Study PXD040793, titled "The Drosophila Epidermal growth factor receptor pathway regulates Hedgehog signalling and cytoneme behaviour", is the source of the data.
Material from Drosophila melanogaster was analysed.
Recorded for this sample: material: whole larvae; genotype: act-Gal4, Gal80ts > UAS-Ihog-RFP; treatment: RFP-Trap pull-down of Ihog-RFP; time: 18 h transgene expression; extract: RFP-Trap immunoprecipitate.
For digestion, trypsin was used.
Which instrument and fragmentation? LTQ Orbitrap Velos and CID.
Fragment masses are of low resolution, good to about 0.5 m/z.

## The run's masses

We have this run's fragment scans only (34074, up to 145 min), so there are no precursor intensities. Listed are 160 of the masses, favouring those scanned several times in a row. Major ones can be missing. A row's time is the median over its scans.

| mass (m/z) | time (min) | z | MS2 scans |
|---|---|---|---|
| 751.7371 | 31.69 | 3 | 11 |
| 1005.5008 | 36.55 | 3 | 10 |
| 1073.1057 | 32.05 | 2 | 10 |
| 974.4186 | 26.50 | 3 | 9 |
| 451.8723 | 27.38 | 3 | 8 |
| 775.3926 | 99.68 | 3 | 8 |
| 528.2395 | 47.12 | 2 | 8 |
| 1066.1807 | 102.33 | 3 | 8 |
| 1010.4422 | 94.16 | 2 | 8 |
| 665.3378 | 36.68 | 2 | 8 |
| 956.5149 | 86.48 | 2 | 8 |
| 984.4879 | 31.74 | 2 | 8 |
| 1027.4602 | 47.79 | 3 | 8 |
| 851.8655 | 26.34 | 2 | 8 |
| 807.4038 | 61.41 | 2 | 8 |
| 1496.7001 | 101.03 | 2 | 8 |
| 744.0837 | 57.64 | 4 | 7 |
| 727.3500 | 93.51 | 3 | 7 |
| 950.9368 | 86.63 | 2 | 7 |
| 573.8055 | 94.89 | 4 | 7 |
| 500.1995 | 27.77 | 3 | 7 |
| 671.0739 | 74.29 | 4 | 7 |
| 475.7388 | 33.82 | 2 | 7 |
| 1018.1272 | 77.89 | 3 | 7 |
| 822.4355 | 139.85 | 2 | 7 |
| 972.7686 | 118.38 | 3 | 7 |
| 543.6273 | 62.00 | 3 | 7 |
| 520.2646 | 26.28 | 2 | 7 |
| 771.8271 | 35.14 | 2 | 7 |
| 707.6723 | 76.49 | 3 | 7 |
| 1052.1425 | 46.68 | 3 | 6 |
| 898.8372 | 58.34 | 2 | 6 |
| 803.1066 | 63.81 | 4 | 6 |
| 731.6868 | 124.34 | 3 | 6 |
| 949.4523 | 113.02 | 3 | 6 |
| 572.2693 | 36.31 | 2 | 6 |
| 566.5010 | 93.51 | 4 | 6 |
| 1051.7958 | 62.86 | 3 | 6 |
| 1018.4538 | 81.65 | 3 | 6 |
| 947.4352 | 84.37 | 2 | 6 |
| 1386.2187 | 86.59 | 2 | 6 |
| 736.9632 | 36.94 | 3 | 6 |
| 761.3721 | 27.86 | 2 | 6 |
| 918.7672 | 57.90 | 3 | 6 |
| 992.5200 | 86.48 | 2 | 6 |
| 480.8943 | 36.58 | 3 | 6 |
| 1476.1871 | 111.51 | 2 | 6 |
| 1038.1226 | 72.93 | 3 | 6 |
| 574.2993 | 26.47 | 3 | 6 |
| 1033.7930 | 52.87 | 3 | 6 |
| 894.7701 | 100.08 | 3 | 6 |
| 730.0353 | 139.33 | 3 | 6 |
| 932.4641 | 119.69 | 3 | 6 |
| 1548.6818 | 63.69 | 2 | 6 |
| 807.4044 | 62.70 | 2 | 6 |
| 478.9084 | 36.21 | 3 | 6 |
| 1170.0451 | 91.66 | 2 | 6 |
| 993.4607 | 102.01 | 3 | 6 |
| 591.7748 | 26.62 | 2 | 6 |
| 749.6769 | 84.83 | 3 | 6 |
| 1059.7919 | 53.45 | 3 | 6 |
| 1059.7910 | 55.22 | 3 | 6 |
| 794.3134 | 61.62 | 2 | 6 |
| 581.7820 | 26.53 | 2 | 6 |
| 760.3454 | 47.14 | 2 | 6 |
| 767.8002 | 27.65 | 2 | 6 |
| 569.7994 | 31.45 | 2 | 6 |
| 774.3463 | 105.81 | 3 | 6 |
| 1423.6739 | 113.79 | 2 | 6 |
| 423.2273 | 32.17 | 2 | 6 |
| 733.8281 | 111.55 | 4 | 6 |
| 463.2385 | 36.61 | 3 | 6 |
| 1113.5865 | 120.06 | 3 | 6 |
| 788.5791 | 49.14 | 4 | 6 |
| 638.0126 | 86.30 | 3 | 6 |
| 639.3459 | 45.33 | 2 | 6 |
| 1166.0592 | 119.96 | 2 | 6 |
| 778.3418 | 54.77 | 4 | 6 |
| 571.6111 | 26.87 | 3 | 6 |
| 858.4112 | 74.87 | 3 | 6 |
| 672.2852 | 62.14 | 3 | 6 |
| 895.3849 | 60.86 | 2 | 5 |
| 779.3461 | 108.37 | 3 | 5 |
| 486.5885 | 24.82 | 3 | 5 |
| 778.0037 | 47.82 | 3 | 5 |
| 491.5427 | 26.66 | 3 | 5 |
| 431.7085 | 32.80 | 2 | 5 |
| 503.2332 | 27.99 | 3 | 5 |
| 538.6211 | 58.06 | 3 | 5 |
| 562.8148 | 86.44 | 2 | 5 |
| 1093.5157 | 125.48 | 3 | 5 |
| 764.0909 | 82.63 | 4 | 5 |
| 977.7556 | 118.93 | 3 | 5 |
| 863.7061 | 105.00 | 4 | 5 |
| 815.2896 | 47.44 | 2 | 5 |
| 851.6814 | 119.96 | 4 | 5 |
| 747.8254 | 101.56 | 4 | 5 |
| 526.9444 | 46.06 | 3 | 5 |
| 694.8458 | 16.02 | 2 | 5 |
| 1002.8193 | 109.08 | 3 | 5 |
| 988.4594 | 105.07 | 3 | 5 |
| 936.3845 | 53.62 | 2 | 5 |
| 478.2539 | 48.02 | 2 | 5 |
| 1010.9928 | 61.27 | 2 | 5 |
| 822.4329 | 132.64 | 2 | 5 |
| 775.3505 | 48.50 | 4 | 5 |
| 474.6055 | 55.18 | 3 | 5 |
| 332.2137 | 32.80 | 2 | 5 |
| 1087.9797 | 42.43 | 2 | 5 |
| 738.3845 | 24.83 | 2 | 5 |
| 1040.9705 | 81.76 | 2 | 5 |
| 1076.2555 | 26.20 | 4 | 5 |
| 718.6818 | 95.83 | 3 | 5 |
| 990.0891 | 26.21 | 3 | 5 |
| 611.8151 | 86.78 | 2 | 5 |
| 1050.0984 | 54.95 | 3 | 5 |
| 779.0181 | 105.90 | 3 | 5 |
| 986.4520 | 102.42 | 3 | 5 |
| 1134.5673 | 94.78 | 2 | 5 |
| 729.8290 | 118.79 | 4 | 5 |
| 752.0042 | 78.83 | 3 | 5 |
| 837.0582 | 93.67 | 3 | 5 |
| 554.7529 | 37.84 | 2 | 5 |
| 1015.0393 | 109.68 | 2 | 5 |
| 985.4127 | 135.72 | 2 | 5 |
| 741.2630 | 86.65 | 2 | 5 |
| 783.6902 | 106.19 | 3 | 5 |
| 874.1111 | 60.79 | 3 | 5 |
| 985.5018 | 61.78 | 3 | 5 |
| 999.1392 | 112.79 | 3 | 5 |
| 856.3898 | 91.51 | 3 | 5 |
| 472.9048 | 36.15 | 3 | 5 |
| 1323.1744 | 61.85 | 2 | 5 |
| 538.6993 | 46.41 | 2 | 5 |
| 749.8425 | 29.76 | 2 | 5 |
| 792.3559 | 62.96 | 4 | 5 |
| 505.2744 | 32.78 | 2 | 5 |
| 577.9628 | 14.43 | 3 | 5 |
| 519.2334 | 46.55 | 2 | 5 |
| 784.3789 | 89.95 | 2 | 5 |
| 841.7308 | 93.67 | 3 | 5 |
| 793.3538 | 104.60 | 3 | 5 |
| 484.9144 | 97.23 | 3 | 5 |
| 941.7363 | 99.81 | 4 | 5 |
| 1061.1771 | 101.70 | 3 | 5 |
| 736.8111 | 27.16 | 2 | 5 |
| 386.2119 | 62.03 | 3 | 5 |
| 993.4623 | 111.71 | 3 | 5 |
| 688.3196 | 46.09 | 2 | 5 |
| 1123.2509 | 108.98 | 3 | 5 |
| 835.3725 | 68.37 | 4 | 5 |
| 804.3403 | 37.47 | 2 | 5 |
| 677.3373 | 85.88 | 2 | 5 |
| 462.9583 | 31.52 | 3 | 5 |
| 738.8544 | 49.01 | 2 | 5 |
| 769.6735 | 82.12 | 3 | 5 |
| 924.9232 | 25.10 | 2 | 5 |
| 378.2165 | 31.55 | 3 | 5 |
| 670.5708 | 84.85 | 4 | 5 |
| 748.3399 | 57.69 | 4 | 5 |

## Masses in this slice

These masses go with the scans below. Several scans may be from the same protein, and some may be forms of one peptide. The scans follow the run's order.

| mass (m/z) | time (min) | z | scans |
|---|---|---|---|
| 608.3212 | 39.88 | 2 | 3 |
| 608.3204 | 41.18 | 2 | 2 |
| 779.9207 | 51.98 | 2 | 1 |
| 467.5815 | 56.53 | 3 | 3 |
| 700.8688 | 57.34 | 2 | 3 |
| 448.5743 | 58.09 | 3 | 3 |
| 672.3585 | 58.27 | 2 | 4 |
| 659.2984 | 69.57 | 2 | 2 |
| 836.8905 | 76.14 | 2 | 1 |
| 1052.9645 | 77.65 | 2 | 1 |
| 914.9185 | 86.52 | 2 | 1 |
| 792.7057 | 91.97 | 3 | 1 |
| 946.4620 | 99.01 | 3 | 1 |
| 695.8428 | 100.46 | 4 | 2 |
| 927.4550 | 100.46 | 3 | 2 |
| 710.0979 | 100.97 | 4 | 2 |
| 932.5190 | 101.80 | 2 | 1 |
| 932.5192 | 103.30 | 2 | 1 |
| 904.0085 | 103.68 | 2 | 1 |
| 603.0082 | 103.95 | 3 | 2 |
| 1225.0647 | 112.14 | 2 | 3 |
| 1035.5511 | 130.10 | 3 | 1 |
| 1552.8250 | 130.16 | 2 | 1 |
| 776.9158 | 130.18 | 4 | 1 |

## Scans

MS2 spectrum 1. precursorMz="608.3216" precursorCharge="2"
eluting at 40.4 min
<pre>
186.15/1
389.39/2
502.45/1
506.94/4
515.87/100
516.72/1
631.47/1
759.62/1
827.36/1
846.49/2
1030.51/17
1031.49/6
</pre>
Best candidate: GQPSSQEITIR
How sure: very high, 99%
Protein: Interference hedgehog (ihog, Q9VM64)
Explained peaks:
m/z 186.15: b(2)
m/z 389.39: y(3)
m/z 502.45: y(4)
m/z 506.94: y(9)-18^2
m/z 515.87: y(9)^2
m/z 827.36: b(8)
m/z 1030.51: y(9)
m/z 1031.49: y(9) isotope

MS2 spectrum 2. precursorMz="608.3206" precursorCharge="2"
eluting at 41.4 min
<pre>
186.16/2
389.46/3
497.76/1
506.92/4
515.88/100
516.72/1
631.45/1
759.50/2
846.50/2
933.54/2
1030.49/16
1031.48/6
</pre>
Same precursor as scan 1. The peaks in common include that scan's b(2), y(3), y(9) and y(9)^2.
Best candidate: GQPSSQEITIR
How sure: very high, 99%
Protein: Interference hedgehog (ihog, Q9VM64)
Explained peaks:
m/z 186.16: b(2)
m/z 389.46: y(3)
m/z 506.92: y(9)-18^2
m/z 515.88: y(9)^2
m/z 631.45: y(5)
m/z 759.50: y(6)
m/z 846.50: y(7)
m/z 933.54: y(8)
m/z 1030.49: y(9)
m/z 1031.48: y(9) isotope

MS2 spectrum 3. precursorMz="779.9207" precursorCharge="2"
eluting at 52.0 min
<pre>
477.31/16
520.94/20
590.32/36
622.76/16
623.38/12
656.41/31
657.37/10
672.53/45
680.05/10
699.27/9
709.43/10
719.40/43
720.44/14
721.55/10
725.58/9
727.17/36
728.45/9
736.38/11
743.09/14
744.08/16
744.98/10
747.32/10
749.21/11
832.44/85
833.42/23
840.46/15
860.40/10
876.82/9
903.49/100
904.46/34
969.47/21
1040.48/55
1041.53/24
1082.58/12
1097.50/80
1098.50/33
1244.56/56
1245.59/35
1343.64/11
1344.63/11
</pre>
Best candidate: SKVFGHALEISNTR
How sure: very high, 99%
Protein: Interference hedgehog (ihog, Q9VM64)
Explained peaks:
m/z 477.31: y(4)
m/z 520.94: y(9)^2
m/z 590.32: y(5)
m/z 622.76: y(11)^2
m/z 656.41: b(6)
m/z 657.37: b(6) isotope
m/z 672.53: y(12)^2
m/z 709.43: b(7)-18
m/z 719.40: y(6)
m/z 720.44: y(6) isotope
m/z 736.38: y(13)^2
m/z 832.44: y(7)
m/z 833.42: y(7) isotope
m/z 840.46: b(8)
m/z 903.49: y(8)
m/z 904.46: y(8) isotope
m/z 969.47: b(9)
m/z 1040.48: y(9)
m/z 1041.53: y(9) isotope
m/z 1082.58: b(10)
m/z 1097.50: y(10)
m/z 1098.50: y(10) isotope
m/z 1244.56: y(11)
m/z 1245.59: y(11) isotope
m/z 1343.64: y(12)
m/z 1344.63: y(12) isotope

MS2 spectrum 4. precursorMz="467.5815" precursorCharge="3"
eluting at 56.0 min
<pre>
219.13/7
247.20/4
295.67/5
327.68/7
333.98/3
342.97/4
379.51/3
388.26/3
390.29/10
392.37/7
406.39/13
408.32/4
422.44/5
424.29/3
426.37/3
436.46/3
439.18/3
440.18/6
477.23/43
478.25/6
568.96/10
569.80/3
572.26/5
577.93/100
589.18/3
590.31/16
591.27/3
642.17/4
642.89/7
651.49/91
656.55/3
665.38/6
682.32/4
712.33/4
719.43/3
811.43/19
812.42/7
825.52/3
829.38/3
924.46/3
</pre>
Compared with scan 3, this peptide measures about 158.10 Da lighter. Shared peaks include scan 3's y(4), y(5) and y(6). Moved by the same mass: that scan's b(8) to 682.32 (b(6) here), b(9) to 811.43 (b(7) here), b(10) to 924.46 (b(8) here).
Best candidate: VFGH(cam)ALEISNTR
How sure: moderate, 70%
Protein: Interference hedgehog (ihog, Q9VM64), if the peptide is right
Explained peaks:
m/z 219.13: a(2)
m/z 247.20: b(2)
m/z 295.67: y(5)^2
m/z 390.29: y(3)
m/z 406.39: b(7)^2
m/z 477.23: y(4)
m/z 478.25: y(4) isotope
m/z 568.96: y(10)-18^2
m/z 572.26: y(5)-18
m/z 577.93: y(10)^2
m/z 590.31: y(5)
m/z 591.27: y(5) isotope
m/z 651.49: y(11)^2
m/z 682.32: b(6)
m/z 719.43: y(6)
m/z 811.43: b(7)
m/z 812.42: b(7) isotope
m/z 924.46: b(8)

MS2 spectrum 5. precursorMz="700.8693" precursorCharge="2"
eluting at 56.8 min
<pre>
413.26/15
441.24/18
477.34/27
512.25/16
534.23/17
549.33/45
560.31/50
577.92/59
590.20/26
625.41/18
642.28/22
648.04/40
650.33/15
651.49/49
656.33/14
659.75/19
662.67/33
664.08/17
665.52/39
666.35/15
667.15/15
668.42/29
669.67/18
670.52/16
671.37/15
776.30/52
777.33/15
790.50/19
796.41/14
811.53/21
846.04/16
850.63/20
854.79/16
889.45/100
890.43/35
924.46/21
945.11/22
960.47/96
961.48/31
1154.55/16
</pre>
Compared with scan 3, the neutral mass is about 158.10 Da lighter. Shared peaks include scan 3's y(4) and y(5). Moved by the same mass: scan 3's b(9) to 811.53 (b(7) here), b(10) to 924.46 (b(8) here).
Best candidate: VFGHALE(cam)ISNTR
How sure: high, 90%
Protein: Interference hedgehog (ihog, Q9VM64)
Explained peaks:
m/z 413.26: a(4)
m/z 441.24: b(4)
m/z 477.34: y(4)
m/z 512.25: b(5)
m/z 549.33: y(9)^2
m/z 577.92: y(10)^2
m/z 590.20: y(5)
m/z 625.41: b(6)
m/z 651.49: y(11)^2
m/z 776.30: y(6)
m/z 777.33: y(6) isotope
m/z 811.53: b(7)
m/z 889.45: y(7)
m/z 890.43: y(7) isotope
m/z 924.46: b(8)
m/z 960.47: y(8)
m/z 961.48: y(8) isotope
m/z 1154.55: y(10)

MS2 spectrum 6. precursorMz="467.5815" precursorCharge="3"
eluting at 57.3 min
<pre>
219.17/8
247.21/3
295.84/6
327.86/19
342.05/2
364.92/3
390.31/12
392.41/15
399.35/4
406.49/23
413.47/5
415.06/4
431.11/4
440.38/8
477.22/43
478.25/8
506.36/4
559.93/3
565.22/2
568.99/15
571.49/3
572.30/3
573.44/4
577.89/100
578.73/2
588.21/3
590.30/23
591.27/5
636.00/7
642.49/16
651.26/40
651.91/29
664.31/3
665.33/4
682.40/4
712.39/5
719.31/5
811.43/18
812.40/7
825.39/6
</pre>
The same neutral mass as scan 5, in a different charge state. A modification may sit on another residue here, which would move the fragments between the two sites. The peaks in common include that scan's b(7), y(4), y(5), y(10)^2 and y(11)^2.
Best candidate: VFGH(cam)ALEISNTR
How sure: moderate, 70%
Protein: Interference hedgehog (ihog, Q9VM64), if the peptide is right
Explained peaks:
m/z 219.17: a(2)
m/z 247.21: b(2)
m/z 390.31: y(3)
m/z 406.49: b(7)^2
m/z 477.22: y(4)
m/z 478.25: y(4) isotope
m/z 506.36: b(9)^2
m/z 568.99: y(10)-18^2
m/z 577.89: y(10)^2
m/z 590.30: y(5)
m/z 591.27: y(5) isotope
m/z 642.49: y(11)-18^2
m/z 651.26: y(11)^2
m/z 664.31: b(6)-18
m/z 682.40: b(6)
m/z 719.31: y(6)
m/z 811.43: b(7)
m/z 812.40: b(7) isotope

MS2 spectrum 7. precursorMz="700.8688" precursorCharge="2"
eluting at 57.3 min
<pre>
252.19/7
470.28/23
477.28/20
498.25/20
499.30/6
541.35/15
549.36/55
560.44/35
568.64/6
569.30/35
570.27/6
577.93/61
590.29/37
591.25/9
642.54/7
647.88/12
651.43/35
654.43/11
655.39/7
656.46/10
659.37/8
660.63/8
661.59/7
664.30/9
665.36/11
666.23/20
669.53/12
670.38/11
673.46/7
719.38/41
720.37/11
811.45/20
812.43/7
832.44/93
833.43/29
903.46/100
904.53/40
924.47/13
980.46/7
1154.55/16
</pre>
Same precursor as scan 5. A modification may sit on another residue here, which would move the fragments between the two sites. The peaks in common include that scan's b(7), b(8), y(4), y(5), y(9)^2, y(10), y(10)^2 and y(11)^2.
Best candidate: VFGH(cam)ALEISNTR
How sure: high, 90%
Protein: Interference hedgehog (ihog, Q9VM64)
Explained peaks:
m/z 470.28: a(4)
m/z 477.28: y(4)
m/z 498.25: b(4)
m/z 499.30: b(4) isotope
m/z 541.35: a(5)
m/z 549.36: y(9)^2
m/z 569.30: b(5)
m/z 570.27: b(5) isotope
m/z 577.93: y(10)^2
m/z 590.29: y(5)
m/z 591.25: y(5) isotope
m/z 642.54: y(11)-18^2
m/z 651.43: y(11)^2
m/z 664.30: b(6)-18
m/z 719.38: y(6)
m/z 720.37: y(6) isotope
m/z 811.45: b(7)
m/z 812.43: b(7) isotope
m/z 832.44: y(7)
m/z 833.43: y(7) isotope
m/z 903.46: y(8)
m/z 904.53: y(8) isotope
m/z 924.47: b(8)
m/z 1154.55: y(10)

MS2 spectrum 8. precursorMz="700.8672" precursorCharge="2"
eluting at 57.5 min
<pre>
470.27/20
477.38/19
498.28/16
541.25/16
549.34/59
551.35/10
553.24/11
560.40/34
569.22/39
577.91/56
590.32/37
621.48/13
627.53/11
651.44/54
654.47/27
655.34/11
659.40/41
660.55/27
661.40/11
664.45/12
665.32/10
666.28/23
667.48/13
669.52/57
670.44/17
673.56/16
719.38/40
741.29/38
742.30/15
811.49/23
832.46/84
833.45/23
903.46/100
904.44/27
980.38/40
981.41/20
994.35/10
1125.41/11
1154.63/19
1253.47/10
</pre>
Same precursor as scan 7 and at about the same time. Shared peaks include scan 7's y(5), y(6), y(7), y(8), y(9)^2, y(10), y(10)^2 and y(11)^2.
Best candidate: VFGH(cam)ALEISNTR
How sure: high, 90%
Protein: Interference hedgehog (ihog, Q9VM64)
Explained peaks:
m/z 470.27: a(4)
m/z 477.38: y(4)
m/z 498.28: b(4)
m/z 541.25: a(5)
m/z 549.34: y(9)^2
m/z 551.35: b(5)-18
m/z 569.22: b(5)
m/z 577.91: y(10)^2
m/z 590.32: y(5)
m/z 651.44: y(11)^2
m/z 664.45: b(6)-18
m/z 719.38: y(6)
m/z 811.49: b(7)
m/z 832.46: y(7)
m/z 833.45: y(7) isotope
m/z 903.46: y(8)
m/z 904.44: y(8) isotope
m/z 1154.63: y(10)

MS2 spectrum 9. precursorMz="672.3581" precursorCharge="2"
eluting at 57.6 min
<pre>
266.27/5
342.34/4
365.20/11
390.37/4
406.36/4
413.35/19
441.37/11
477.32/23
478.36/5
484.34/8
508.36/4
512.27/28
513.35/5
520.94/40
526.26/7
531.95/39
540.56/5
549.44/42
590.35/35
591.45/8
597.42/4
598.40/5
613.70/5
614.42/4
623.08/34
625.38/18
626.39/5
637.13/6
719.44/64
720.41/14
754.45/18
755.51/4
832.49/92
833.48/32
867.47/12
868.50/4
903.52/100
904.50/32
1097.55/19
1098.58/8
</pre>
Against scan 8, the neutral mass is about 57.02 Da lighter. The peaks in common include scan 8's y(4), y(5), y(6), y(7) and y(8). Shifted by that mass, divided by the ion's charge: scan 8's b(4) to 441.37, b(5) to 512.27, b(7) to 754.45, y(9)^2 to 520.94, y(10) to 1097.55.
Best candidate: VFGHALEISNTR
How sure: very high, 99%
Protein: Interference hedgehog (ihog, Q9VM64)
Explained peaks:
m/z 390.37: y(3)
m/z 413.35: a(4)
m/z 441.37: b(4)
m/z 477.32: y(4)
m/z 478.36: y(4) isotope
m/z 484.34: a(5)
m/z 512.27: b(5)
m/z 513.35: b(5) isotope
m/z 520.94: y(9)^2
m/z 549.44: y(10)^2
m/z 590.35: y(5)
m/z 591.45: y(5) isotope
m/z 597.42: a(6)
m/z 623.08: y(11)^2
m/z 625.38: b(6)
m/z 626.39: b(6) isotope
m/z 719.44: y(6)
m/z 720.41: y(6) isotope
m/z 754.45: b(7)
m/z 755.51: b(7) isotope
m/z 832.49: y(7)
m/z 833.48: y(7) isotope
m/z 867.47: b(8)
m/z 868.50: b(8) isotope
m/z 903.52: y(8)
m/z 904.50: y(8) isotope
m/z 1097.55: y(10)
m/z 1098.58: y(10) isotope

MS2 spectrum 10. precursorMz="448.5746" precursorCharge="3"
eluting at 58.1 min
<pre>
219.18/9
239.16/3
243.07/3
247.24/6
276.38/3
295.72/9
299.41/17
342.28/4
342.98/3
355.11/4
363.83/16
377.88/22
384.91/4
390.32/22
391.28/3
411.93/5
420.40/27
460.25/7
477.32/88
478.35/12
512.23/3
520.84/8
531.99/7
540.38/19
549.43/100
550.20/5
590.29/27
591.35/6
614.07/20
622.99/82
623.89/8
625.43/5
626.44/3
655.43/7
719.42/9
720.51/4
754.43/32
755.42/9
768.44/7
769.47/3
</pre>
The same neutral mass as scan 9, in a different charge state and at about the same time. Shared peaks include scan 9's b(7), y(3), y(4), y(5), y(6), y(9)^2, y(10)^2 and y(11)^2.
Best candidate: VFGHALEISNTR
How sure: very high, 99%
Protein: Interference hedgehog (ihog, Q9VM64)
Explained peaks:
m/z 219.18: a(2)
m/z 239.16: y(4)^2
m/z 247.24: b(2)
m/z 295.72: y(5)^2
m/z 377.88: b(7)^2
m/z 390.32: y(3)
m/z 391.28: y(3) isotope
m/z 460.25: y(4)-17
m/z 477.32: y(4)
m/z 478.35: y(4) isotope
m/z 512.23: b(5)
m/z 520.84: y(9)^2
m/z 540.38: y(10)-18^2
m/z 549.43: y(10)^2
m/z 590.29: y(5)
m/z 591.35: y(5) isotope
m/z 614.07: y(11)-18^2
m/z 622.99: y(11)^2
m/z 625.43: b(6)
m/z 719.42: y(6)
m/z 720.51: y(6) isotope
m/z 754.43: b(7)
m/z 755.42: b(7) isotope

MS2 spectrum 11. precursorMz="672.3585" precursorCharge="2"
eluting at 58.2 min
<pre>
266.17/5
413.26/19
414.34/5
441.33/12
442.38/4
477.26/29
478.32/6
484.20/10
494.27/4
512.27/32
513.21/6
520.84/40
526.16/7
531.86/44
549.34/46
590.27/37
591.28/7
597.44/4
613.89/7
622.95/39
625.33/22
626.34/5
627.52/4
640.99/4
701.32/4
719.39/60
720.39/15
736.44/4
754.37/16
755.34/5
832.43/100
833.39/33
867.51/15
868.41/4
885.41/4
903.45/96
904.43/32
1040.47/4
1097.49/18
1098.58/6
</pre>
Same neutral mass as scan 10, in a different charge state and at about the same time. Recurring here: that scan's b(6), b(7), y(4), y(5), y(6), y(9)^2, y(10)^2 and y(11)^2.
Best candidate: VFGHALEISNTR
How sure: very high, 99%
Protein: Interference hedgehog (ihog, Q9VM64)
Explained peaks:
m/z 413.26: a(4)
m/z 441.33: b(4)
m/z 442.38: b(4) isotope
m/z 477.26: y(4)
m/z 478.32: y(4) isotope
m/z 484.20: a(5)
m/z 494.27: b(5)-18
m/z 512.27: b(5)
m/z 513.21: b(5) isotope
m/z 520.84: y(9)^2
m/z 549.34: y(10)^2
m/z 590.27: y(5)
m/z 591.28: y(5) isotope
m/z 613.89: y(11)-18^2
m/z 622.95: y(11)^2
m/z 625.33: b(6)
m/z 626.34: b(6) isotope
m/z 701.32: y(6)-18
m/z 719.39: y(6)
m/z 720.39: y(6) isotope
m/z 736.44: b(7)-18
m/z 754.37: b(7)
m/z 755.34: b(7) isotope
m/z 832.43: y(7)
m/z 833.39: y(7) isotope
m/z 867.51: b(8)
m/z 868.41: b(8) isotope
m/z 885.41: y(8)-18
m/z 903.45: y(8)
m/z 904.43: y(8) isotope
m/z 1097.49: y(10)
m/z 1098.58: y(10) isotope

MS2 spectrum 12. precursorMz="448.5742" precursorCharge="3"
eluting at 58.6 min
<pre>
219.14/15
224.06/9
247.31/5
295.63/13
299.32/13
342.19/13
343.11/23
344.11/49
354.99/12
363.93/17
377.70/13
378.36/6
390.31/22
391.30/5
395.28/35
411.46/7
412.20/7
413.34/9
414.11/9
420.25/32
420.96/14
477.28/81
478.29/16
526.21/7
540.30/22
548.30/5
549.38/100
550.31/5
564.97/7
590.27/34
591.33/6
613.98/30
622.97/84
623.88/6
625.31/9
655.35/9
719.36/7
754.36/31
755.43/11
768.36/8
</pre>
Same neutral mass as scan 9, in a different charge state. The peaks in common include that scan's b(6), b(7), y(3), y(4), y(5), y(6), y(10)^2 and y(11)^2.
Best candidate: VFGHALEISNTR
How sure: very high, 99%
Protein: Interference hedgehog (ihog, Q9VM64)
Explained peaks:
m/z 219.14: a(2)
m/z 295.63: y(5)^2
m/z 377.70: b(7)^2
m/z 390.31: y(3)
m/z 391.30: y(3) isotope
m/z 477.28: y(4)
m/z 478.29: y(4) isotope
m/z 540.30: y(10)-18^2
m/z 549.38: y(10)^2
m/z 590.27: y(5)
m/z 591.33: y(5) isotope
m/z 613.98: y(11)-18^2
m/z 622.97: y(11)^2
m/z 625.31: b(6)
m/z 719.36: y(6)
m/z 754.36: b(7)
m/z 755.43: b(7) isotope

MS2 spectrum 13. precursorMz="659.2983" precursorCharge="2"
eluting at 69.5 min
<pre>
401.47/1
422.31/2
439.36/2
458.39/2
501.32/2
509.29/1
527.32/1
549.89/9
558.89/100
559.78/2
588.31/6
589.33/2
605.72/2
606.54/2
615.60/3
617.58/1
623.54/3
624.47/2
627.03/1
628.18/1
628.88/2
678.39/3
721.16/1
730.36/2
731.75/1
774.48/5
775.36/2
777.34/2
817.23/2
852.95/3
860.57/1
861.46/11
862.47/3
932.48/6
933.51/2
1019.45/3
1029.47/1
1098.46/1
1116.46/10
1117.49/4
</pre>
Best candidate: SNPSASWSYYR
How sure: very high, 99%
Protein: Interference hedgehog (ihog, Q9VM64)
Explained peaks:
m/z 422.31: y(6)-18^2
m/z 501.32: y(3)
m/z 549.89: y(9)-18^2
m/z 558.89: y(9)^2
m/z 588.31: y(4)
m/z 589.33: y(4) isotope
m/z 730.36: b(7)
m/z 774.48: y(5)
m/z 775.36: y(5) isotope
m/z 861.46: y(6)
m/z 862.47: y(6) isotope
m/z 932.48: y(7)
m/z 933.51: y(7) isotope
m/z 1019.45: y(8)
m/z 1116.46: y(9)
m/z 1117.49: y(9) isotope

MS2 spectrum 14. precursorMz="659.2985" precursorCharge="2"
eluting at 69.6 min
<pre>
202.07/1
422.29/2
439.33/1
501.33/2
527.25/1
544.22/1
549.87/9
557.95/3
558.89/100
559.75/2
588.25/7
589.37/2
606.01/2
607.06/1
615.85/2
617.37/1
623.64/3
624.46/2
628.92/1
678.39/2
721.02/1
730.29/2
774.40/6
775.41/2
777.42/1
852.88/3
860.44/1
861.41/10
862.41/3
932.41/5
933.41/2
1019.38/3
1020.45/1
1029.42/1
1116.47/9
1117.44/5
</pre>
The same precursor as scan 13 and at about the same time. Shared peaks include scan 13's b(7), y(4), y(5), y(6), y(7), y(8), y(9) and y(9)^2.
Best candidate: SNPSASWSYYR
How sure: very high, 99%
Protein: Interference hedgehog (ihog, Q9VM64)
Explained peaks:
m/z 202.07: b(2)
m/z 544.22: b(6)
m/z 549.87: y(9)-18^2
m/z 558.89: y(9)^2
m/z 588.25: y(4)
m/z 589.37: y(4) isotope
m/z 615.85: y(10)^2
m/z 730.29: b(7)
m/z 774.40: y(5)
m/z 775.41: y(5) isotope
m/z 861.41: y(6)
m/z 862.41: y(6) isotope
m/z 932.41: y(7)
m/z 933.41: y(7) isotope
m/z 1019.38: y(8)
m/z 1020.45: y(8) isotope
m/z 1116.47: y(9)
m/z 1117.44: y(9) isotope

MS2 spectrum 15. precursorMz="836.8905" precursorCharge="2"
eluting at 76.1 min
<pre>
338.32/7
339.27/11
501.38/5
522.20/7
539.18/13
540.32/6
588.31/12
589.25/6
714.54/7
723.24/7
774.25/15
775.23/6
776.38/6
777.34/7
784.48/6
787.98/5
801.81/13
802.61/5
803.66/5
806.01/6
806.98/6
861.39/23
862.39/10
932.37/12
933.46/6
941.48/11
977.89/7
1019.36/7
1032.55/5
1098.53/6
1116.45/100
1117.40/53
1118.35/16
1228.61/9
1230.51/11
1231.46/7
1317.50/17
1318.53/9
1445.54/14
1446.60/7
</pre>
Relative to scan 14, this peptide measures about 355.18 Da heavier. Shared peaks include that scan's y(4), y(5), y(6), y(7), y(8) and y(9).
Best candidate: QVQSNPSASWSYYR
How sure: very high, 99%
Protein: Interference hedgehog (ihog, Q9VM64)
Explained peaks:
m/z 339.27: b(3)-17
m/z 539.18: b(5)-18
m/z 588.31: y(4)
m/z 774.25: y(5)
m/z 775.23: y(5) isotope
m/z 784.48: a(8)
m/z 861.39: y(6)
m/z 862.39: y(6) isotope
m/z 932.37: y(7)
m/z 933.46: y(7) isotope
m/z 1019.36: y(8)
m/z 1098.53: y(9)-18
m/z 1116.45: y(9)
m/z 1117.40: y(9) isotope
m/z 1230.51: y(10)
m/z 1231.46: y(10) isotope
m/z 1317.50: y(11)
m/z 1445.54: y(12)
m/z 1446.60: y(12) isotope

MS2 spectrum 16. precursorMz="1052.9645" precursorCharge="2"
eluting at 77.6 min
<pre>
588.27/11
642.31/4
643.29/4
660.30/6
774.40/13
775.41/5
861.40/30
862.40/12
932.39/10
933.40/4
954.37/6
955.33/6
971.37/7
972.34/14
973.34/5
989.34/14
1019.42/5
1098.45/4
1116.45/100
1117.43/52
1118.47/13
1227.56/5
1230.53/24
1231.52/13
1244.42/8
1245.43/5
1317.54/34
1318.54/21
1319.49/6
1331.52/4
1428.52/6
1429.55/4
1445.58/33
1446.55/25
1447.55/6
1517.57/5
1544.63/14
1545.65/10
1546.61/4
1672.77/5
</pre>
Against scan 15, the neutral mass is about 432.15 Da heavier. Shared peaks include that scan's y(5), y(6), y(7), y(8), y(9), y(10), y(11) and y(12).
Best candidate: SC(cam)GQQVQSNPSASWSYYR
How sure: very high, 99%
Protein: Interference hedgehog (ihog, Q9VM64)
Explained peaks:
m/z 588.27: y(4)
m/z 642.31: b(6)-18
m/z 643.29: b(6)-17
m/z 660.30: b(6)
m/z 774.40: y(5)
m/z 775.41: y(5) isotope
m/z 861.40: y(6)
m/z 862.40: y(6) isotope
m/z 932.39: y(7)
m/z 933.40: y(7) isotope
m/z 971.37: b(9)-18
m/z 972.34: b(9)-17
m/z 973.34: b(9)-17 isotope
m/z 989.34: b(9)
m/z 1019.42: y(8)
m/z 1098.45: y(9)-18
m/z 1116.45: y(9)
m/z 1117.43: y(9) isotope
m/z 1227.56: b(12)-17
m/z 1230.53: y(10)
m/z 1231.52: y(10) isotope
m/z 1244.42: b(12)
m/z 1245.43: b(12) isotope
m/z 1317.54: y(11)
m/z 1318.54: y(11) isotope
m/z 1331.52: b(13)
m/z 1428.52: y(12)-17
m/z 1429.55: y(12)-17 isotope
m/z 1445.58: y(12)
m/z 1446.55: y(12) isotope
m/z 1517.57: b(14)
m/z 1544.63: y(13)
m/z 1545.65: y(13) isotope
m/z 1672.77: y(14)

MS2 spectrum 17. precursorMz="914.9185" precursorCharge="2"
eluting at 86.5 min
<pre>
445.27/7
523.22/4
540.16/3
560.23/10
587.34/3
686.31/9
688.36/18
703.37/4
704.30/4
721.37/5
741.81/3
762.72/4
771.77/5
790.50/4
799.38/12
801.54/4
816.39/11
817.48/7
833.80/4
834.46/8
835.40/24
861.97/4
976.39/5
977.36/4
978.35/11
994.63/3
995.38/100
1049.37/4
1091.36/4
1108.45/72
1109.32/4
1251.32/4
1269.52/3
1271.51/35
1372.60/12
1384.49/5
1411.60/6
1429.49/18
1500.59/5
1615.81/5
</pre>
Best candidate: VNDAGTYIC(cam)FQDNGVR
How sure: very high, 99%
Protein: Interference hedgehog (ihog, Q9VM64)
Explained peaks:
m/z 445.27: y(4)
m/z 540.16: b(6)-18
m/z 560.23: y(5)
m/z 688.36: y(6)
m/z 703.37: b(7)-18
m/z 721.37: b(7)
m/z 741.81: y(13)-18^2
m/z 799.38: y(14)-18^2
m/z 816.39: b(8)-18
m/z 834.46: b(8)
m/z 835.40: y(7)
m/z 976.39: b(9)-18
m/z 978.35: y(8)-17
m/z 994.63: b(9)
m/z 995.38: y(8)
m/z 1091.36: y(9)-17
m/z 1108.45: y(9)
m/z 1109.32: y(9) isotope
m/z 1251.32: b(11)-18
m/z 1269.52: b(11)
m/z 1271.51: y(10)
m/z 1372.60: y(11)
m/z 1384.49: b(12)
m/z 1411.60: y(12)-18
m/z 1429.49: y(12)
m/z 1500.59: y(13)
m/z 1615.81: y(14)

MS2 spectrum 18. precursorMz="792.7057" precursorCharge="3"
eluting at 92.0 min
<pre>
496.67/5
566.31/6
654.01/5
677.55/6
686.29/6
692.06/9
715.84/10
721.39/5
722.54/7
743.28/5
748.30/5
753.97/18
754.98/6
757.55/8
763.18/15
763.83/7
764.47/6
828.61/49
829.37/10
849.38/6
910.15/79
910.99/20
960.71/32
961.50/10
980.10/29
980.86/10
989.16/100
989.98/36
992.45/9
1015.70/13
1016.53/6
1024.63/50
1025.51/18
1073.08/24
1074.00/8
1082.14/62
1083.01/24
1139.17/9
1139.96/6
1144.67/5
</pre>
Best candidate: VNDAGTYIC(cam)FQDNGVRPALEH
How sure: very high, 99%
Protein: Interference hedgehog (ihog, Q9VM64)
Explained peaks:
m/z 496.67: y(9)^2
m/z 566.31: y(5)
m/z 692.06: y(12)^2
m/z 721.39: b(7)
m/z 722.54: y(6)
m/z 828.61: y(14)^2
m/z 910.15: y(15)^2
m/z 960.71: y(16)^2
m/z 980.10: y(17)-18^2
m/z 989.16: y(17)^2
m/z 992.45: y(9)
m/z 1015.70: y(18)-18^2
m/z 1024.63: y(18)^2
m/z 1073.08: y(19)-18^2
m/z 1082.14: y(19)^2
m/z 1139.17: y(20)^2

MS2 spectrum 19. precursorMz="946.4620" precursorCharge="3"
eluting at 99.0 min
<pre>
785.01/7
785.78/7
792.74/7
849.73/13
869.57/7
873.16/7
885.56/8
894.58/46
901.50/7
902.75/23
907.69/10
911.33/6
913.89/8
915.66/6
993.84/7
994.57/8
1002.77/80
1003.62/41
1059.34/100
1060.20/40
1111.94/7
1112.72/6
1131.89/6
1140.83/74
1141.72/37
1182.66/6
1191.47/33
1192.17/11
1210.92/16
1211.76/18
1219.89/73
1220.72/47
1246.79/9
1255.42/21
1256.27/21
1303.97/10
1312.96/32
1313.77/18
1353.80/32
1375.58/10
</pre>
Best candidate: VNDAGTYIC(cam)FQDNGVRPALEH(cam)YIK
How sure: very low, 15%
Could also be: VNDAGTYIC(cam)FQD(cam)NGVRPALEHYIK [very low, 10%]; VNDAGTYIC(cam)FQDNGVRPALE(cam)HYIK [very low, 10%]
These differ only in where the modification sits.
Protein: Interference hedgehog (ihog, Q9VM64), if the peptide is right
Explained peaks, assuming the first:
m/z 785.01: y(13)^2
m/z 994.57: b(9)
m/z 1002.77: y(16)^2
m/z 1059.34: y(17)^2
m/z 1140.83: y(18)^2
m/z 1191.47: y(19)^2
m/z 1219.89: y(20)^2
m/z 1255.42: y(21)^2
m/z 1303.97: y(22)-18^2 or y(22)-17^2
m/z 1312.96: y(22)^2

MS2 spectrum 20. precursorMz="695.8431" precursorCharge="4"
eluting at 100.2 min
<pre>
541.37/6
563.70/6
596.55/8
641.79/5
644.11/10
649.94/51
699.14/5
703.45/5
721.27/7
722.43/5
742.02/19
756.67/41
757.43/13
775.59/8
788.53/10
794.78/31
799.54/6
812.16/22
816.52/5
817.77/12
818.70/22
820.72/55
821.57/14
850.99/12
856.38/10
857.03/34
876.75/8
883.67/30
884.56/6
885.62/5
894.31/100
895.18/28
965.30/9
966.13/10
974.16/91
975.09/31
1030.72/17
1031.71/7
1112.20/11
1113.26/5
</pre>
Relative to scan 18, this peptide measures about 404.25 Da heavier. Shared peaks include scan 18's b(7). Shifted by that mass, divided by the ion's charge: scan 18's y(9)^2 to 699.14 (y(12)^2 here), y(12)^2 to 894.31 (y(15)^2 here), y(14)^2 to 1030.72 (y(17)^2 here), y(15)^2 to 1112.20 (y(18)^2 here).
Best candidate: VNDAGTYIC(cam)FQDNGVRPALEHYIK
How sure: very high, 99%
Protein: Interference hedgehog (ihog, Q9VM64)
Explained peaks:
m/z 596.55: y(15)^3
m/z 641.79: y(11)^2
m/z 649.94: y(16)^3
m/z 699.14: y(12)^2
m/z 703.45: b(7)-18
m/z 721.27: b(7)
m/z 742.02: y(18)^3
m/z 756.67: y(13)^2
m/z 775.59: y(19)^3
m/z 794.78: y(20)^3
m/z 816.52: b(8)-18
m/z 820.72: y(14)^2
m/z 856.38: y(7)-17 or y(22)^3
m/z 894.31: y(15)^2
m/z 974.16: y(16)^2
m/z 1030.72: y(17)^2
m/z 1112.20: y(18)^2

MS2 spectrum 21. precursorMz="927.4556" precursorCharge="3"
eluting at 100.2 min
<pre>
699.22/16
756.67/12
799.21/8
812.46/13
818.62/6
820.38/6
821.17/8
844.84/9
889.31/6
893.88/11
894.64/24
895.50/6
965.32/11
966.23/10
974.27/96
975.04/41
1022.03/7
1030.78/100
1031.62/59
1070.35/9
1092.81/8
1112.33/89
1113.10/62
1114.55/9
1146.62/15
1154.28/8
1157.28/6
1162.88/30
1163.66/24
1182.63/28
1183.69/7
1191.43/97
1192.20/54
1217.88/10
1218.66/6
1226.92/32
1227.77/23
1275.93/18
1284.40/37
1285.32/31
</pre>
Same neutral mass as scan 20, in a different charge state and at about the same time. Shared peaks include scan 20's y(12)^2, y(13)^2, y(14)^2, y(15)^2, y(16)^2, y(17)^2 and y(18)^2.
Best candidate: VNDAGTYIC(cam)FQDNGVRPALEHYIK
How sure: high, 90%
Protein: Interference hedgehog (ihog, Q9VM64)
Explained peaks:
m/z 699.22: y(12)^2
m/z 756.67: y(13)^2
m/z 820.38: y(14)^2
m/z 893.88: y(15)^2
m/z 974.27: y(16)^2
m/z 1030.78: y(17)^2
m/z 1112.33: y(18)^2
m/z 1162.88: y(19)^2
m/z 1191.43: y(20)^2
m/z 1226.92: y(21)^2
m/z 1284.40: y(22)^2

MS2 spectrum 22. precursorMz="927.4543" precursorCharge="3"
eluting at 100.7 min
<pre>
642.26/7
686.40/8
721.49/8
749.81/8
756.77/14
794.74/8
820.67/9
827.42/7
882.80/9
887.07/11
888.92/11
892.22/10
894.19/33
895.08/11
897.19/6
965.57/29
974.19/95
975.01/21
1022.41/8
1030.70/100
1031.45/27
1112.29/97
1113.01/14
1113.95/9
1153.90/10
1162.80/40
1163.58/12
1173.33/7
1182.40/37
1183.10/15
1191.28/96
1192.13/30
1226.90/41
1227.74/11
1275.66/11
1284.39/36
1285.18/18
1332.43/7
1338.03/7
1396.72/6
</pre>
The same neutral mass as scan 20, at another charge. Recurring here: that scan's y(11)^2, y(13)^2, y(14)^2, y(15)^2, y(16)^2, y(17)^2, y(18)^2 and y(20)^3.
Best candidate: VNDAGTYIC(cam)FQDNGVRPALEHYIK
How sure: very high, 99%
Protein: Interference hedgehog (ihog, Q9VM64)
Explained peaks:
m/z 642.26: y(11)^2
m/z 721.49: b(7)
m/z 749.81: b(13)^2
m/z 756.77: y(13)^2
m/z 794.74: y(20)^3
m/z 820.67: y(14)^2
m/z 894.19: y(15)^2
m/z 897.19: b(16)-18^2
m/z 974.19: y(16)^2
m/z 1030.70: y(17)^2
m/z 1112.29: y(18)^2
m/z 1162.80: y(19)^2
m/z 1191.28: y(20)^2
m/z 1226.90: y(21)^2
m/z 1284.39: y(22)^2
m/z 1396.72: y(12)

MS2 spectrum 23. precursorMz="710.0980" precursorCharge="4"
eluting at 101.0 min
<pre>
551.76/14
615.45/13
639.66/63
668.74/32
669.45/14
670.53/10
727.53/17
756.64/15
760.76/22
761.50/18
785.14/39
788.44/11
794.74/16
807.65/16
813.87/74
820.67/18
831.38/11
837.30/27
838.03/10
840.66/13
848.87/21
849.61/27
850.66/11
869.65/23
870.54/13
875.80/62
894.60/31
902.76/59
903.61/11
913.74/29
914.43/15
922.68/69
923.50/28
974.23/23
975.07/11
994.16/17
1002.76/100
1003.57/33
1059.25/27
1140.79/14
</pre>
Best candidate: VNDAGTYIC(cam)FQDNGVRPALEH(cam)YIK
How sure: very low, 35%
Could also be: VNDAGTYIC(cam)FQDNGVRPALE(cam)HYIK [very low, 30%]
These differ only in where the modification sits.
Protein: Interference hedgehog (ihog, Q9VM64), if the peptide is right
Explained peaks, assuming the first:
m/z 615.45: y(15)^3
m/z 668.74: y(16)^3
m/z 727.53: y(12)^2
m/z 785.14: y(13)^2
m/z 794.74: y(19)^3
m/z 837.30: y(21)^3
m/z 848.87: y(14)^2
m/z 875.80: y(22)^3
m/z 922.68: y(15)^2
m/z 1002.76: y(16)^2
m/z 1059.25: y(17)^2
m/z 1140.79: y(18)^2

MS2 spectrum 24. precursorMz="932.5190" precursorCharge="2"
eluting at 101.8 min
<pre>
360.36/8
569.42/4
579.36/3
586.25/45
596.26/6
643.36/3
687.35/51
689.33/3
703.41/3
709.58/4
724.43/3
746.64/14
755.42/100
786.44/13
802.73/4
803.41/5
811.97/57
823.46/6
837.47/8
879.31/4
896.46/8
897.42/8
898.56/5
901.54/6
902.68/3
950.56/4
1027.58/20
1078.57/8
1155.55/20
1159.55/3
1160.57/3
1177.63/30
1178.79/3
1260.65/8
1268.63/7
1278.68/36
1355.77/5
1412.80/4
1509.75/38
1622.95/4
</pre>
Best candidate: IQLPGSLQLQVTPE(cam)QR
How sure: moderate, 65%
Protein: Interference hedgehog (ihog, Q9VM64), if the peptide is right
Explained peaks:
m/z 579.36: b(6)-17
m/z 586.25: y(4)
m/z 596.26: b(6)
m/z 687.35: y(5)
m/z 709.58: b(7)
m/z 746.64: y(13)-18^2
m/z 755.42: y(13)^2
m/z 786.44: y(6)
m/z 811.97: y(14)^2
m/z 837.47: b(8)
m/z 896.46: y(7)-18
m/z 950.56: b(9)
m/z 1027.58: y(8)
m/z 1078.57: b(10)
m/z 1155.55: y(9)
m/z 1159.55: b(11)-18
m/z 1177.63: b(11)
m/z 1178.79: b(11) isotope
m/z 1260.65: b(12)-18
m/z 1268.63: y(10)
m/z 1278.68: b(12)
m/z 1355.77: y(11)
m/z 1412.80: y(12)
m/z 1509.75: y(13)
m/z 1622.95: y(14)

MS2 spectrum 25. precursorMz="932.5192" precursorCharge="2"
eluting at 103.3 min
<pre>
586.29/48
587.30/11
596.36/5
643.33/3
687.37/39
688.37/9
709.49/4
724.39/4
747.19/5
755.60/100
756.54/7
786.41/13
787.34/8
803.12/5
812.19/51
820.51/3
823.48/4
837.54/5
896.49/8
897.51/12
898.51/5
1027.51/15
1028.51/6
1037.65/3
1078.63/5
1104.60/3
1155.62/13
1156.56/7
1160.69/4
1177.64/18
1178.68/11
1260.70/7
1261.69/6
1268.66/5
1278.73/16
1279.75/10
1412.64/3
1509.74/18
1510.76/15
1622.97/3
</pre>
Best candidate: IQLPGSLQLQVTPE(cam)QR
How sure: moderate, 70%
Protein: Interference hedgehog (ihog, Q9VM64), if the peptide is right
Explained peaks:
m/z 586.29: y(4)
m/z 587.30: y(4) isotope
m/z 596.36: b(6)
m/z 687.37: y(5)
m/z 688.37: y(5) isotope
m/z 709.49: b(7)
m/z 755.60: y(13)^2
m/z 786.41: y(6)
m/z 787.34: y(6) isotope
m/z 803.12: y(14)-18^2
m/z 812.19: y(14)^2
m/z 820.51: b(8)-17
m/z 837.54: b(8)
m/z 896.49: y(7)-18
m/z 897.51: y(7)-17
m/z 898.51: y(7)-17 isotope
m/z 1027.51: y(8)
m/z 1028.51: y(8) isotope
m/z 1078.63: b(10)
m/z 1155.62: y(9)
m/z 1156.56: y(9) isotope
m/z 1160.69: b(11)-17
m/z 1177.64: b(11)
m/z 1178.68: b(11) isotope
m/z 1260.70: b(12)-18
m/z 1268.66: y(10)
m/z 1278.73: b(12)
m/z 1279.75: b(12) isotope
m/z 1412.64: y(12)
m/z 1509.74: y(13)
m/z 1510.76: y(13) isotope
m/z 1622.97: y(14)

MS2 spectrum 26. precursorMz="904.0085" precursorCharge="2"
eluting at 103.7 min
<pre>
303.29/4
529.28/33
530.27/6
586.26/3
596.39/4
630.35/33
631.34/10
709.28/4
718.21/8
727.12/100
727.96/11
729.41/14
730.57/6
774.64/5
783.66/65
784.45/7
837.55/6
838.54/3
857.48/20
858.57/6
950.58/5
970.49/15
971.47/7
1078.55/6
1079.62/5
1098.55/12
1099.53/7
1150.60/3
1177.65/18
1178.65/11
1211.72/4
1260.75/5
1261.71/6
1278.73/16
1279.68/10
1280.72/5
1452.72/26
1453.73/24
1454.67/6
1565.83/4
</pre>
Best candidate: IQLPGSLQLQVTPEQR
How sure: very high, 99%
Protein: Interference hedgehog (ihog, Q9VM64)
Explained peaks:
m/z 303.29: y(2)
m/z 529.28: y(4)
m/z 530.27: y(4) isotope
m/z 596.39: b(6)
m/z 630.35: y(5)
m/z 631.34: y(5) isotope
m/z 709.28: b(7)
m/z 727.12: y(13)^2
m/z 729.41: y(6)
m/z 730.57: y(6) isotope
m/z 783.66: y(14)^2
m/z 837.55: b(8)
m/z 838.54: b(8) isotope
m/z 857.48: y(7)
m/z 858.57: y(7) isotope
m/z 950.58: b(9)
m/z 970.49: y(8)
m/z 971.47: y(8) isotope
m/z 1078.55: b(10)
m/z 1079.62: b(10) isotope
m/z 1098.55: y(9)
m/z 1099.53: y(9) isotope
m/z 1177.65: b(11)
m/z 1178.65: b(11) isotope
m/z 1211.72: y(10)
m/z 1260.75: b(12)-18
m/z 1261.71: b(12)-17
m/z 1278.73: b(12)
m/z 1279.68: b(12) isotope
m/z 1452.72: y(13)
m/z 1453.73: y(13) isotope
m/z 1565.83: y(14)

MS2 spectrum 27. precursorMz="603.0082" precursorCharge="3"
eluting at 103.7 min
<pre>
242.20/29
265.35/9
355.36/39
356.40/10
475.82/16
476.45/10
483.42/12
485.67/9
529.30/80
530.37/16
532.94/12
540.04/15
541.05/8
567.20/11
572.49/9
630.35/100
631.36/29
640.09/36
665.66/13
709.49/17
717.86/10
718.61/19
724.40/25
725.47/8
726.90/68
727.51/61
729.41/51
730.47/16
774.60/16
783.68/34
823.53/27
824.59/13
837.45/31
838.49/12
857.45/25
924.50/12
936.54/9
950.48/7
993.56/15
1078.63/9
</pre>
The same neutral mass as scan 26, at another charge and at about the same time. Shared peaks include that scan's b(9), b(10), y(4), y(5), y(6), y(7), y(13)^2 and y(14)^2.
Best candidate: IQLPGSLQLQVTPEQR
How sure: very high, 99%
Protein: Interference hedgehog (ihog, Q9VM64)
Explained peaks:
m/z 242.20: b(2)
m/z 265.35: y(4)^2
m/z 355.36: b(3)
m/z 356.40: b(3) isotope
m/z 475.82: b(9)^2
m/z 485.67: y(8)^2
m/z 529.30: y(4)
m/z 530.37: y(4) isotope
m/z 540.04: b(10)^2
m/z 630.35: y(5)
m/z 631.36: y(5) isotope
m/z 640.09: b(12)^2
m/z 709.49: b(7)
m/z 726.90: y(13)^2
m/z 729.41: y(6)
m/z 730.47: y(6) isotope
m/z 774.60: y(14)-18^2
m/z 783.68: y(14)^2
m/z 837.45: b(8)
m/z 838.49: b(8) isotope
m/z 857.45: y(7)
m/z 950.48: b(9)
m/z 1078.63: b(10)

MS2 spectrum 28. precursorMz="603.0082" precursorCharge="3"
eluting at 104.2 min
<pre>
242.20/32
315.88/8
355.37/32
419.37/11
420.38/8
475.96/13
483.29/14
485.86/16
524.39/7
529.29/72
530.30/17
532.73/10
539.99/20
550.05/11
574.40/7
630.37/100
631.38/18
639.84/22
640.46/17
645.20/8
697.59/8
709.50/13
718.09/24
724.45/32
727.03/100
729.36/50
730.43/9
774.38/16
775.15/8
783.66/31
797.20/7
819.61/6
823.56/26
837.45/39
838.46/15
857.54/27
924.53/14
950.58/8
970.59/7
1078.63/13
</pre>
Same precursor as scan 27. Recurring here: that scan's b(12)^2, y(4), y(5), y(6), y(7), y(8)^2, y(13)^2 and y(14)^2.
Best candidate: IQLPGSLQLQVTPEQR
How sure: very high, 99%
Protein: Interference hedgehog (ihog, Q9VM64)
Explained peaks:
m/z 242.20: b(2)
m/z 315.88: y(5)^2
m/z 355.37: b(3)
m/z 419.37: b(8)^2
m/z 475.96: b(9)^2
m/z 485.86: y(8)^2
m/z 529.29: y(4)
m/z 530.30: y(4) isotope
m/z 539.99: b(10)^2
m/z 550.05: y(9)^2
m/z 630.37: y(5)
m/z 631.38: y(5) isotope
m/z 639.84: b(12)^2
m/z 709.50: b(7)
m/z 718.09: y(13)-18^2
m/z 727.03: y(13)^2
m/z 729.36: y(6)
m/z 730.43: y(6) isotope
m/z 783.66: y(14)^2
m/z 819.61: b(8)-18
m/z 837.45: b(8)
m/z 838.46: b(8) isotope
m/z 857.54: y(7)
m/z 950.58: b(9)
m/z 970.59: y(8)
m/z 1078.63: b(10)

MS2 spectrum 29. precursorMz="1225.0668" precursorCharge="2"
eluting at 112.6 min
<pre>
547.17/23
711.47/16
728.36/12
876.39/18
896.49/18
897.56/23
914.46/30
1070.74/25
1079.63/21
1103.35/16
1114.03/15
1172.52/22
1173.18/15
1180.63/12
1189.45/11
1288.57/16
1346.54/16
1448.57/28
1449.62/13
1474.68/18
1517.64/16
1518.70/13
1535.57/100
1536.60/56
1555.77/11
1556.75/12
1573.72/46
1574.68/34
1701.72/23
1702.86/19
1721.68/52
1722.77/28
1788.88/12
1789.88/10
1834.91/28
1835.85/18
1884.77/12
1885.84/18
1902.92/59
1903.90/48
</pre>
Best candidate: VSAGNSVLWSC(cam)GQQVQSNPSASW
How sure: very high, 99%
Protein: Interference hedgehog (ihog, Q9VM64)
Explained peaks:
m/z 547.17: y(5)
m/z 711.47: b(8)-17
m/z 728.36: b(8)
m/z 876.39: y(8)
m/z 896.49: b(9)-18
m/z 897.56: b(9)-17
m/z 914.46: b(9)
m/z 1103.35: y(10)
m/z 1288.57: y(12)
m/z 1346.54: b(13)
m/z 1448.57: y(13)
m/z 1449.62: y(13) isotope
m/z 1474.68: b(14)
m/z 1517.64: y(14)-18
m/z 1518.70: y(14)-18 isotope
m/z 1535.57: y(14)
m/z 1536.60: y(14) isotope
m/z 1555.77: b(15)-18
m/z 1556.75: b(15)-18 isotope
m/z 1573.72: b(15)
m/z 1574.68: b(15) isotope
m/z 1701.72: b(16)
m/z 1702.86: b(16) isotope
m/z 1721.68: y(15)
m/z 1722.77: y(15) isotope
m/z 1788.88: b(17)
m/z 1789.88: b(17) isotope
m/z 1834.91: y(16)
m/z 1835.85: y(16) isotope
m/z 1884.77: b(18)-18
m/z 1885.84: b(18)-17
m/z 1902.92: b(18)
m/z 1903.90: b(18) isotope

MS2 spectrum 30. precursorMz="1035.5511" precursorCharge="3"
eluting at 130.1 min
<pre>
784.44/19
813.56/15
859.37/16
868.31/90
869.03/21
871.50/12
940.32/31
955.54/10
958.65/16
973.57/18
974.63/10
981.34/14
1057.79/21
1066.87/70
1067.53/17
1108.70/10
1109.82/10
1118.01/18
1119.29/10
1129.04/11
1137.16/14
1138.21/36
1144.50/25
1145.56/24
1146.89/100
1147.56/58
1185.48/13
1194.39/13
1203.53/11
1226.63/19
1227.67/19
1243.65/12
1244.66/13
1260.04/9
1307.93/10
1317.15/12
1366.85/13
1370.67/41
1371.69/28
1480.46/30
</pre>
Best candidate: EGSSLLLLC(cam)PGVGSPPPTVVWSSPDVVGAVK
How sure: high, 90%
Protein: Interference hedgehog (ihog, Q9VM64)
Explained peaks:
m/z 784.44: y(8)
m/z 813.56: b(8)
m/z 868.31: y(17)^2
m/z 871.50: y(9)
m/z 940.32: y(19)^2
m/z 955.54: b(9)-18
m/z 958.65: y(10)
m/z 973.57: b(9)
m/z 974.63: b(9) isotope
m/z 1066.87: y(22)^2
m/z 1108.70: b(22)-18^2
m/z 1118.01: b(22)^2
m/z 1144.50: y(11)
m/z 1146.89: y(23)^2
m/z 1203.53: y(24)^2
m/z 1226.63: b(12)
m/z 1243.65: y(12)
m/z 1260.04: y(25)^2
m/z 1317.15: b(26)^2
m/z 1370.67: b(14)
m/z 1371.69: b(14) isotope

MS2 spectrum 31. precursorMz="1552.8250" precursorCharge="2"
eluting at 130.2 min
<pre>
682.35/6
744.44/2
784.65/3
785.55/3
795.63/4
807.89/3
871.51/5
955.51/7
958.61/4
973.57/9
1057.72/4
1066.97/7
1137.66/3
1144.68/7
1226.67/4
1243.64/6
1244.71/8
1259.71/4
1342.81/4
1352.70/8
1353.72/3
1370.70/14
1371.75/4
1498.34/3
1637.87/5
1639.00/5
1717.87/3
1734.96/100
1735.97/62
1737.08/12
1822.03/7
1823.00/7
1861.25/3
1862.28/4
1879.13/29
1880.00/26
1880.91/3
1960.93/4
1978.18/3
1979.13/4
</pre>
Same neutral mass as scan 30, at another charge and at about the same time. Recurring here: scan 30's b(9), b(14), y(8), y(9), y(10), y(11), y(12) and y(25)^2.
Best candidate: EGSSLLLLC(cam)PGVGSPPPTVVWSSPDVVGAVK
How sure: high, 90%
Protein: Interference hedgehog (ihog, Q9VM64)
Explained peaks:
m/z 682.35: b(7)-18
m/z 784.65: y(8)
m/z 795.63: b(8)-18
m/z 871.51: y(9)
m/z 955.51: b(9)-18
m/z 958.61: y(10)
m/z 973.57: b(9)
m/z 1057.72: y(22)-18^2
m/z 1137.66: y(23)-18^2
m/z 1144.68: y(11)
m/z 1243.64: y(12)
m/z 1259.71: y(25)^2
m/z 1352.70: b(14)-18
m/z 1370.70: b(14)
m/z 1371.75: b(14) isotope
m/z 1637.87: y(16)
m/z 1639.00: y(16) isotope
m/z 1717.87: y(17)-17
m/z 1734.96: y(17)
m/z 1735.97: y(17) isotope
m/z 1822.03: y(18)
m/z 1823.00: y(18) isotope
m/z 1879.13: y(19)
m/z 1880.00: y(19) isotope
m/z 1978.18: y(20)
m/z 1979.13: y(20) isotope

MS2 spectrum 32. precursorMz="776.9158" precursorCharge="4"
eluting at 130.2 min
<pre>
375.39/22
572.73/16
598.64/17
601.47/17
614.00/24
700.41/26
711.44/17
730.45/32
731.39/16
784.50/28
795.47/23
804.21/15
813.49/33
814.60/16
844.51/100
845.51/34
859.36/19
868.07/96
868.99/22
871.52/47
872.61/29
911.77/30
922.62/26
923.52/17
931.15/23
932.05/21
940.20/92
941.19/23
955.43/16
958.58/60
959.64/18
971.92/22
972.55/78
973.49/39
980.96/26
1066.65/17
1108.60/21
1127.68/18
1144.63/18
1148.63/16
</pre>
The same neutral mass as scan 31, at another charge and at about the same time. Shared peaks include scan 31's y(8), y(9), y(10) and y(11).
Best candidate: EGSSLLLLC(cam)PGVGSPPPTVVWSSPDVVGAVK
How sure: high, 90%
Protein: Interference hedgehog (ihog, Q9VM64)
Explained peaks:
m/z 700.41: b(7)
m/z 784.50: y(8)
m/z 795.47: b(8)-18
m/z 813.49: b(8)
m/z 814.60: b(8) isotope
m/z 868.07: y(17)^2
m/z 871.52: y(9)
m/z 872.61: y(9) isotope
m/z 911.77: y(18)^2
m/z 922.62: b(19)-18^2
m/z 940.20: y(19)^2
m/z 955.43: b(9)-18
m/z 958.58: y(10)
m/z 959.64: y(10) isotope
m/z 1066.65: y(22)^2
m/z 1108.60: b(22)-18^2
m/z 1127.68: b(11)
m/z 1144.63: y(11)

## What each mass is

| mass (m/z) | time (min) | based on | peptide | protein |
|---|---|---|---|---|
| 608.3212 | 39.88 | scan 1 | GQPSSQEITIR | ihog |
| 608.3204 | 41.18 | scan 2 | GQPSSQEITIR | ihog |
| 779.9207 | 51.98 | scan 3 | SKVFGHALEISNTR | ihog |
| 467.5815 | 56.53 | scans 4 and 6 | VFGH(cam)ALEISNTR (uncertain) | ihog, if the peptide is right |
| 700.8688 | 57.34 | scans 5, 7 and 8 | VFGHALE(cam)ISNTR | ihog |
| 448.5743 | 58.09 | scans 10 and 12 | VFGHALEISNTR | ihog |
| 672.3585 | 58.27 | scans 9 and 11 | VFGHALEISNTR | ihog |
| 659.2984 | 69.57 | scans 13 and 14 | SNPSASWSYYR | ihog |
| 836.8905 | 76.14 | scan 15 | QVQSNPSASWSYYR | ihog |
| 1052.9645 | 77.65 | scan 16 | SC(cam)GQQVQSNPSASWSYYR | ihog |
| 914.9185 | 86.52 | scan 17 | VNDAGTYIC(cam)FQDNGVR | ihog |
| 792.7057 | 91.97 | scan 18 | VNDAGTYIC(cam)FQDNGVRPALEH | ihog |
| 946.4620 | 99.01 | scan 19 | VNDAGTYIC(cam)FQDNGVRPALEH(cam)YIK (only a guess) | ihog, if the peptide is right |
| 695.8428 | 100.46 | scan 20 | VNDAGTYIC(cam)FQDNGVRPALEHYIK | ihog |
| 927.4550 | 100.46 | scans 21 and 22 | VNDAGTYIC(cam)FQDNGVRPALEHYIK | ihog |
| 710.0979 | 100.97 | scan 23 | VNDAGTYIC(cam)FQDNGVRPALEH(cam)YIK (only a guess) | ihog, if the peptide is right |
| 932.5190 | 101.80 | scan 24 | IQLPGSLQLQVTPE(cam)QR (uncertain) | ihog, if the peptide is right |
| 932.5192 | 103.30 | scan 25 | IQLPGSLQLQVTPE(cam)QR (uncertain) | ihog, if the peptide is right |
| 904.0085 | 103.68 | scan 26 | IQLPGSLQLQVTPEQR | ihog |
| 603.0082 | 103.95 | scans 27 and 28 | IQLPGSLQLQVTPEQR | ihog |
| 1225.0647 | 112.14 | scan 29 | VSAGNSVLWSC(cam)GQQVQSNPSASW | ihog |
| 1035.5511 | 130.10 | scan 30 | EGSSLLLLC(cam)PGVGSPPPTVVWSSPDVVGAVK | ihog |
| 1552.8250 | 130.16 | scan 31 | EGSSLLLLC(cam)PGVGSPPPTVVWSSPDVVGAVK | ihog |
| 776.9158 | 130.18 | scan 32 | EGSSLLLLC(cam)PGVGSPPPTVVWSSPDVVGAVK | ihog |

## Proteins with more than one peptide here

- Scans 1, 2, 3, 5, 7, 8, 9, 10, 11, 12, 13, 14, 15, 16, 17, 18, 20, 21, 22, 26, 27, 28, 29, 30, 31 and 32: 12 peptides of Interference hedgehog (ihog, Q9VM64). These scans cover residues 169-195, 237-252, 263-304 and 308-345 of its 886 residues. Scans 4, 6, 19, 23, 24 and 25 may belong here too.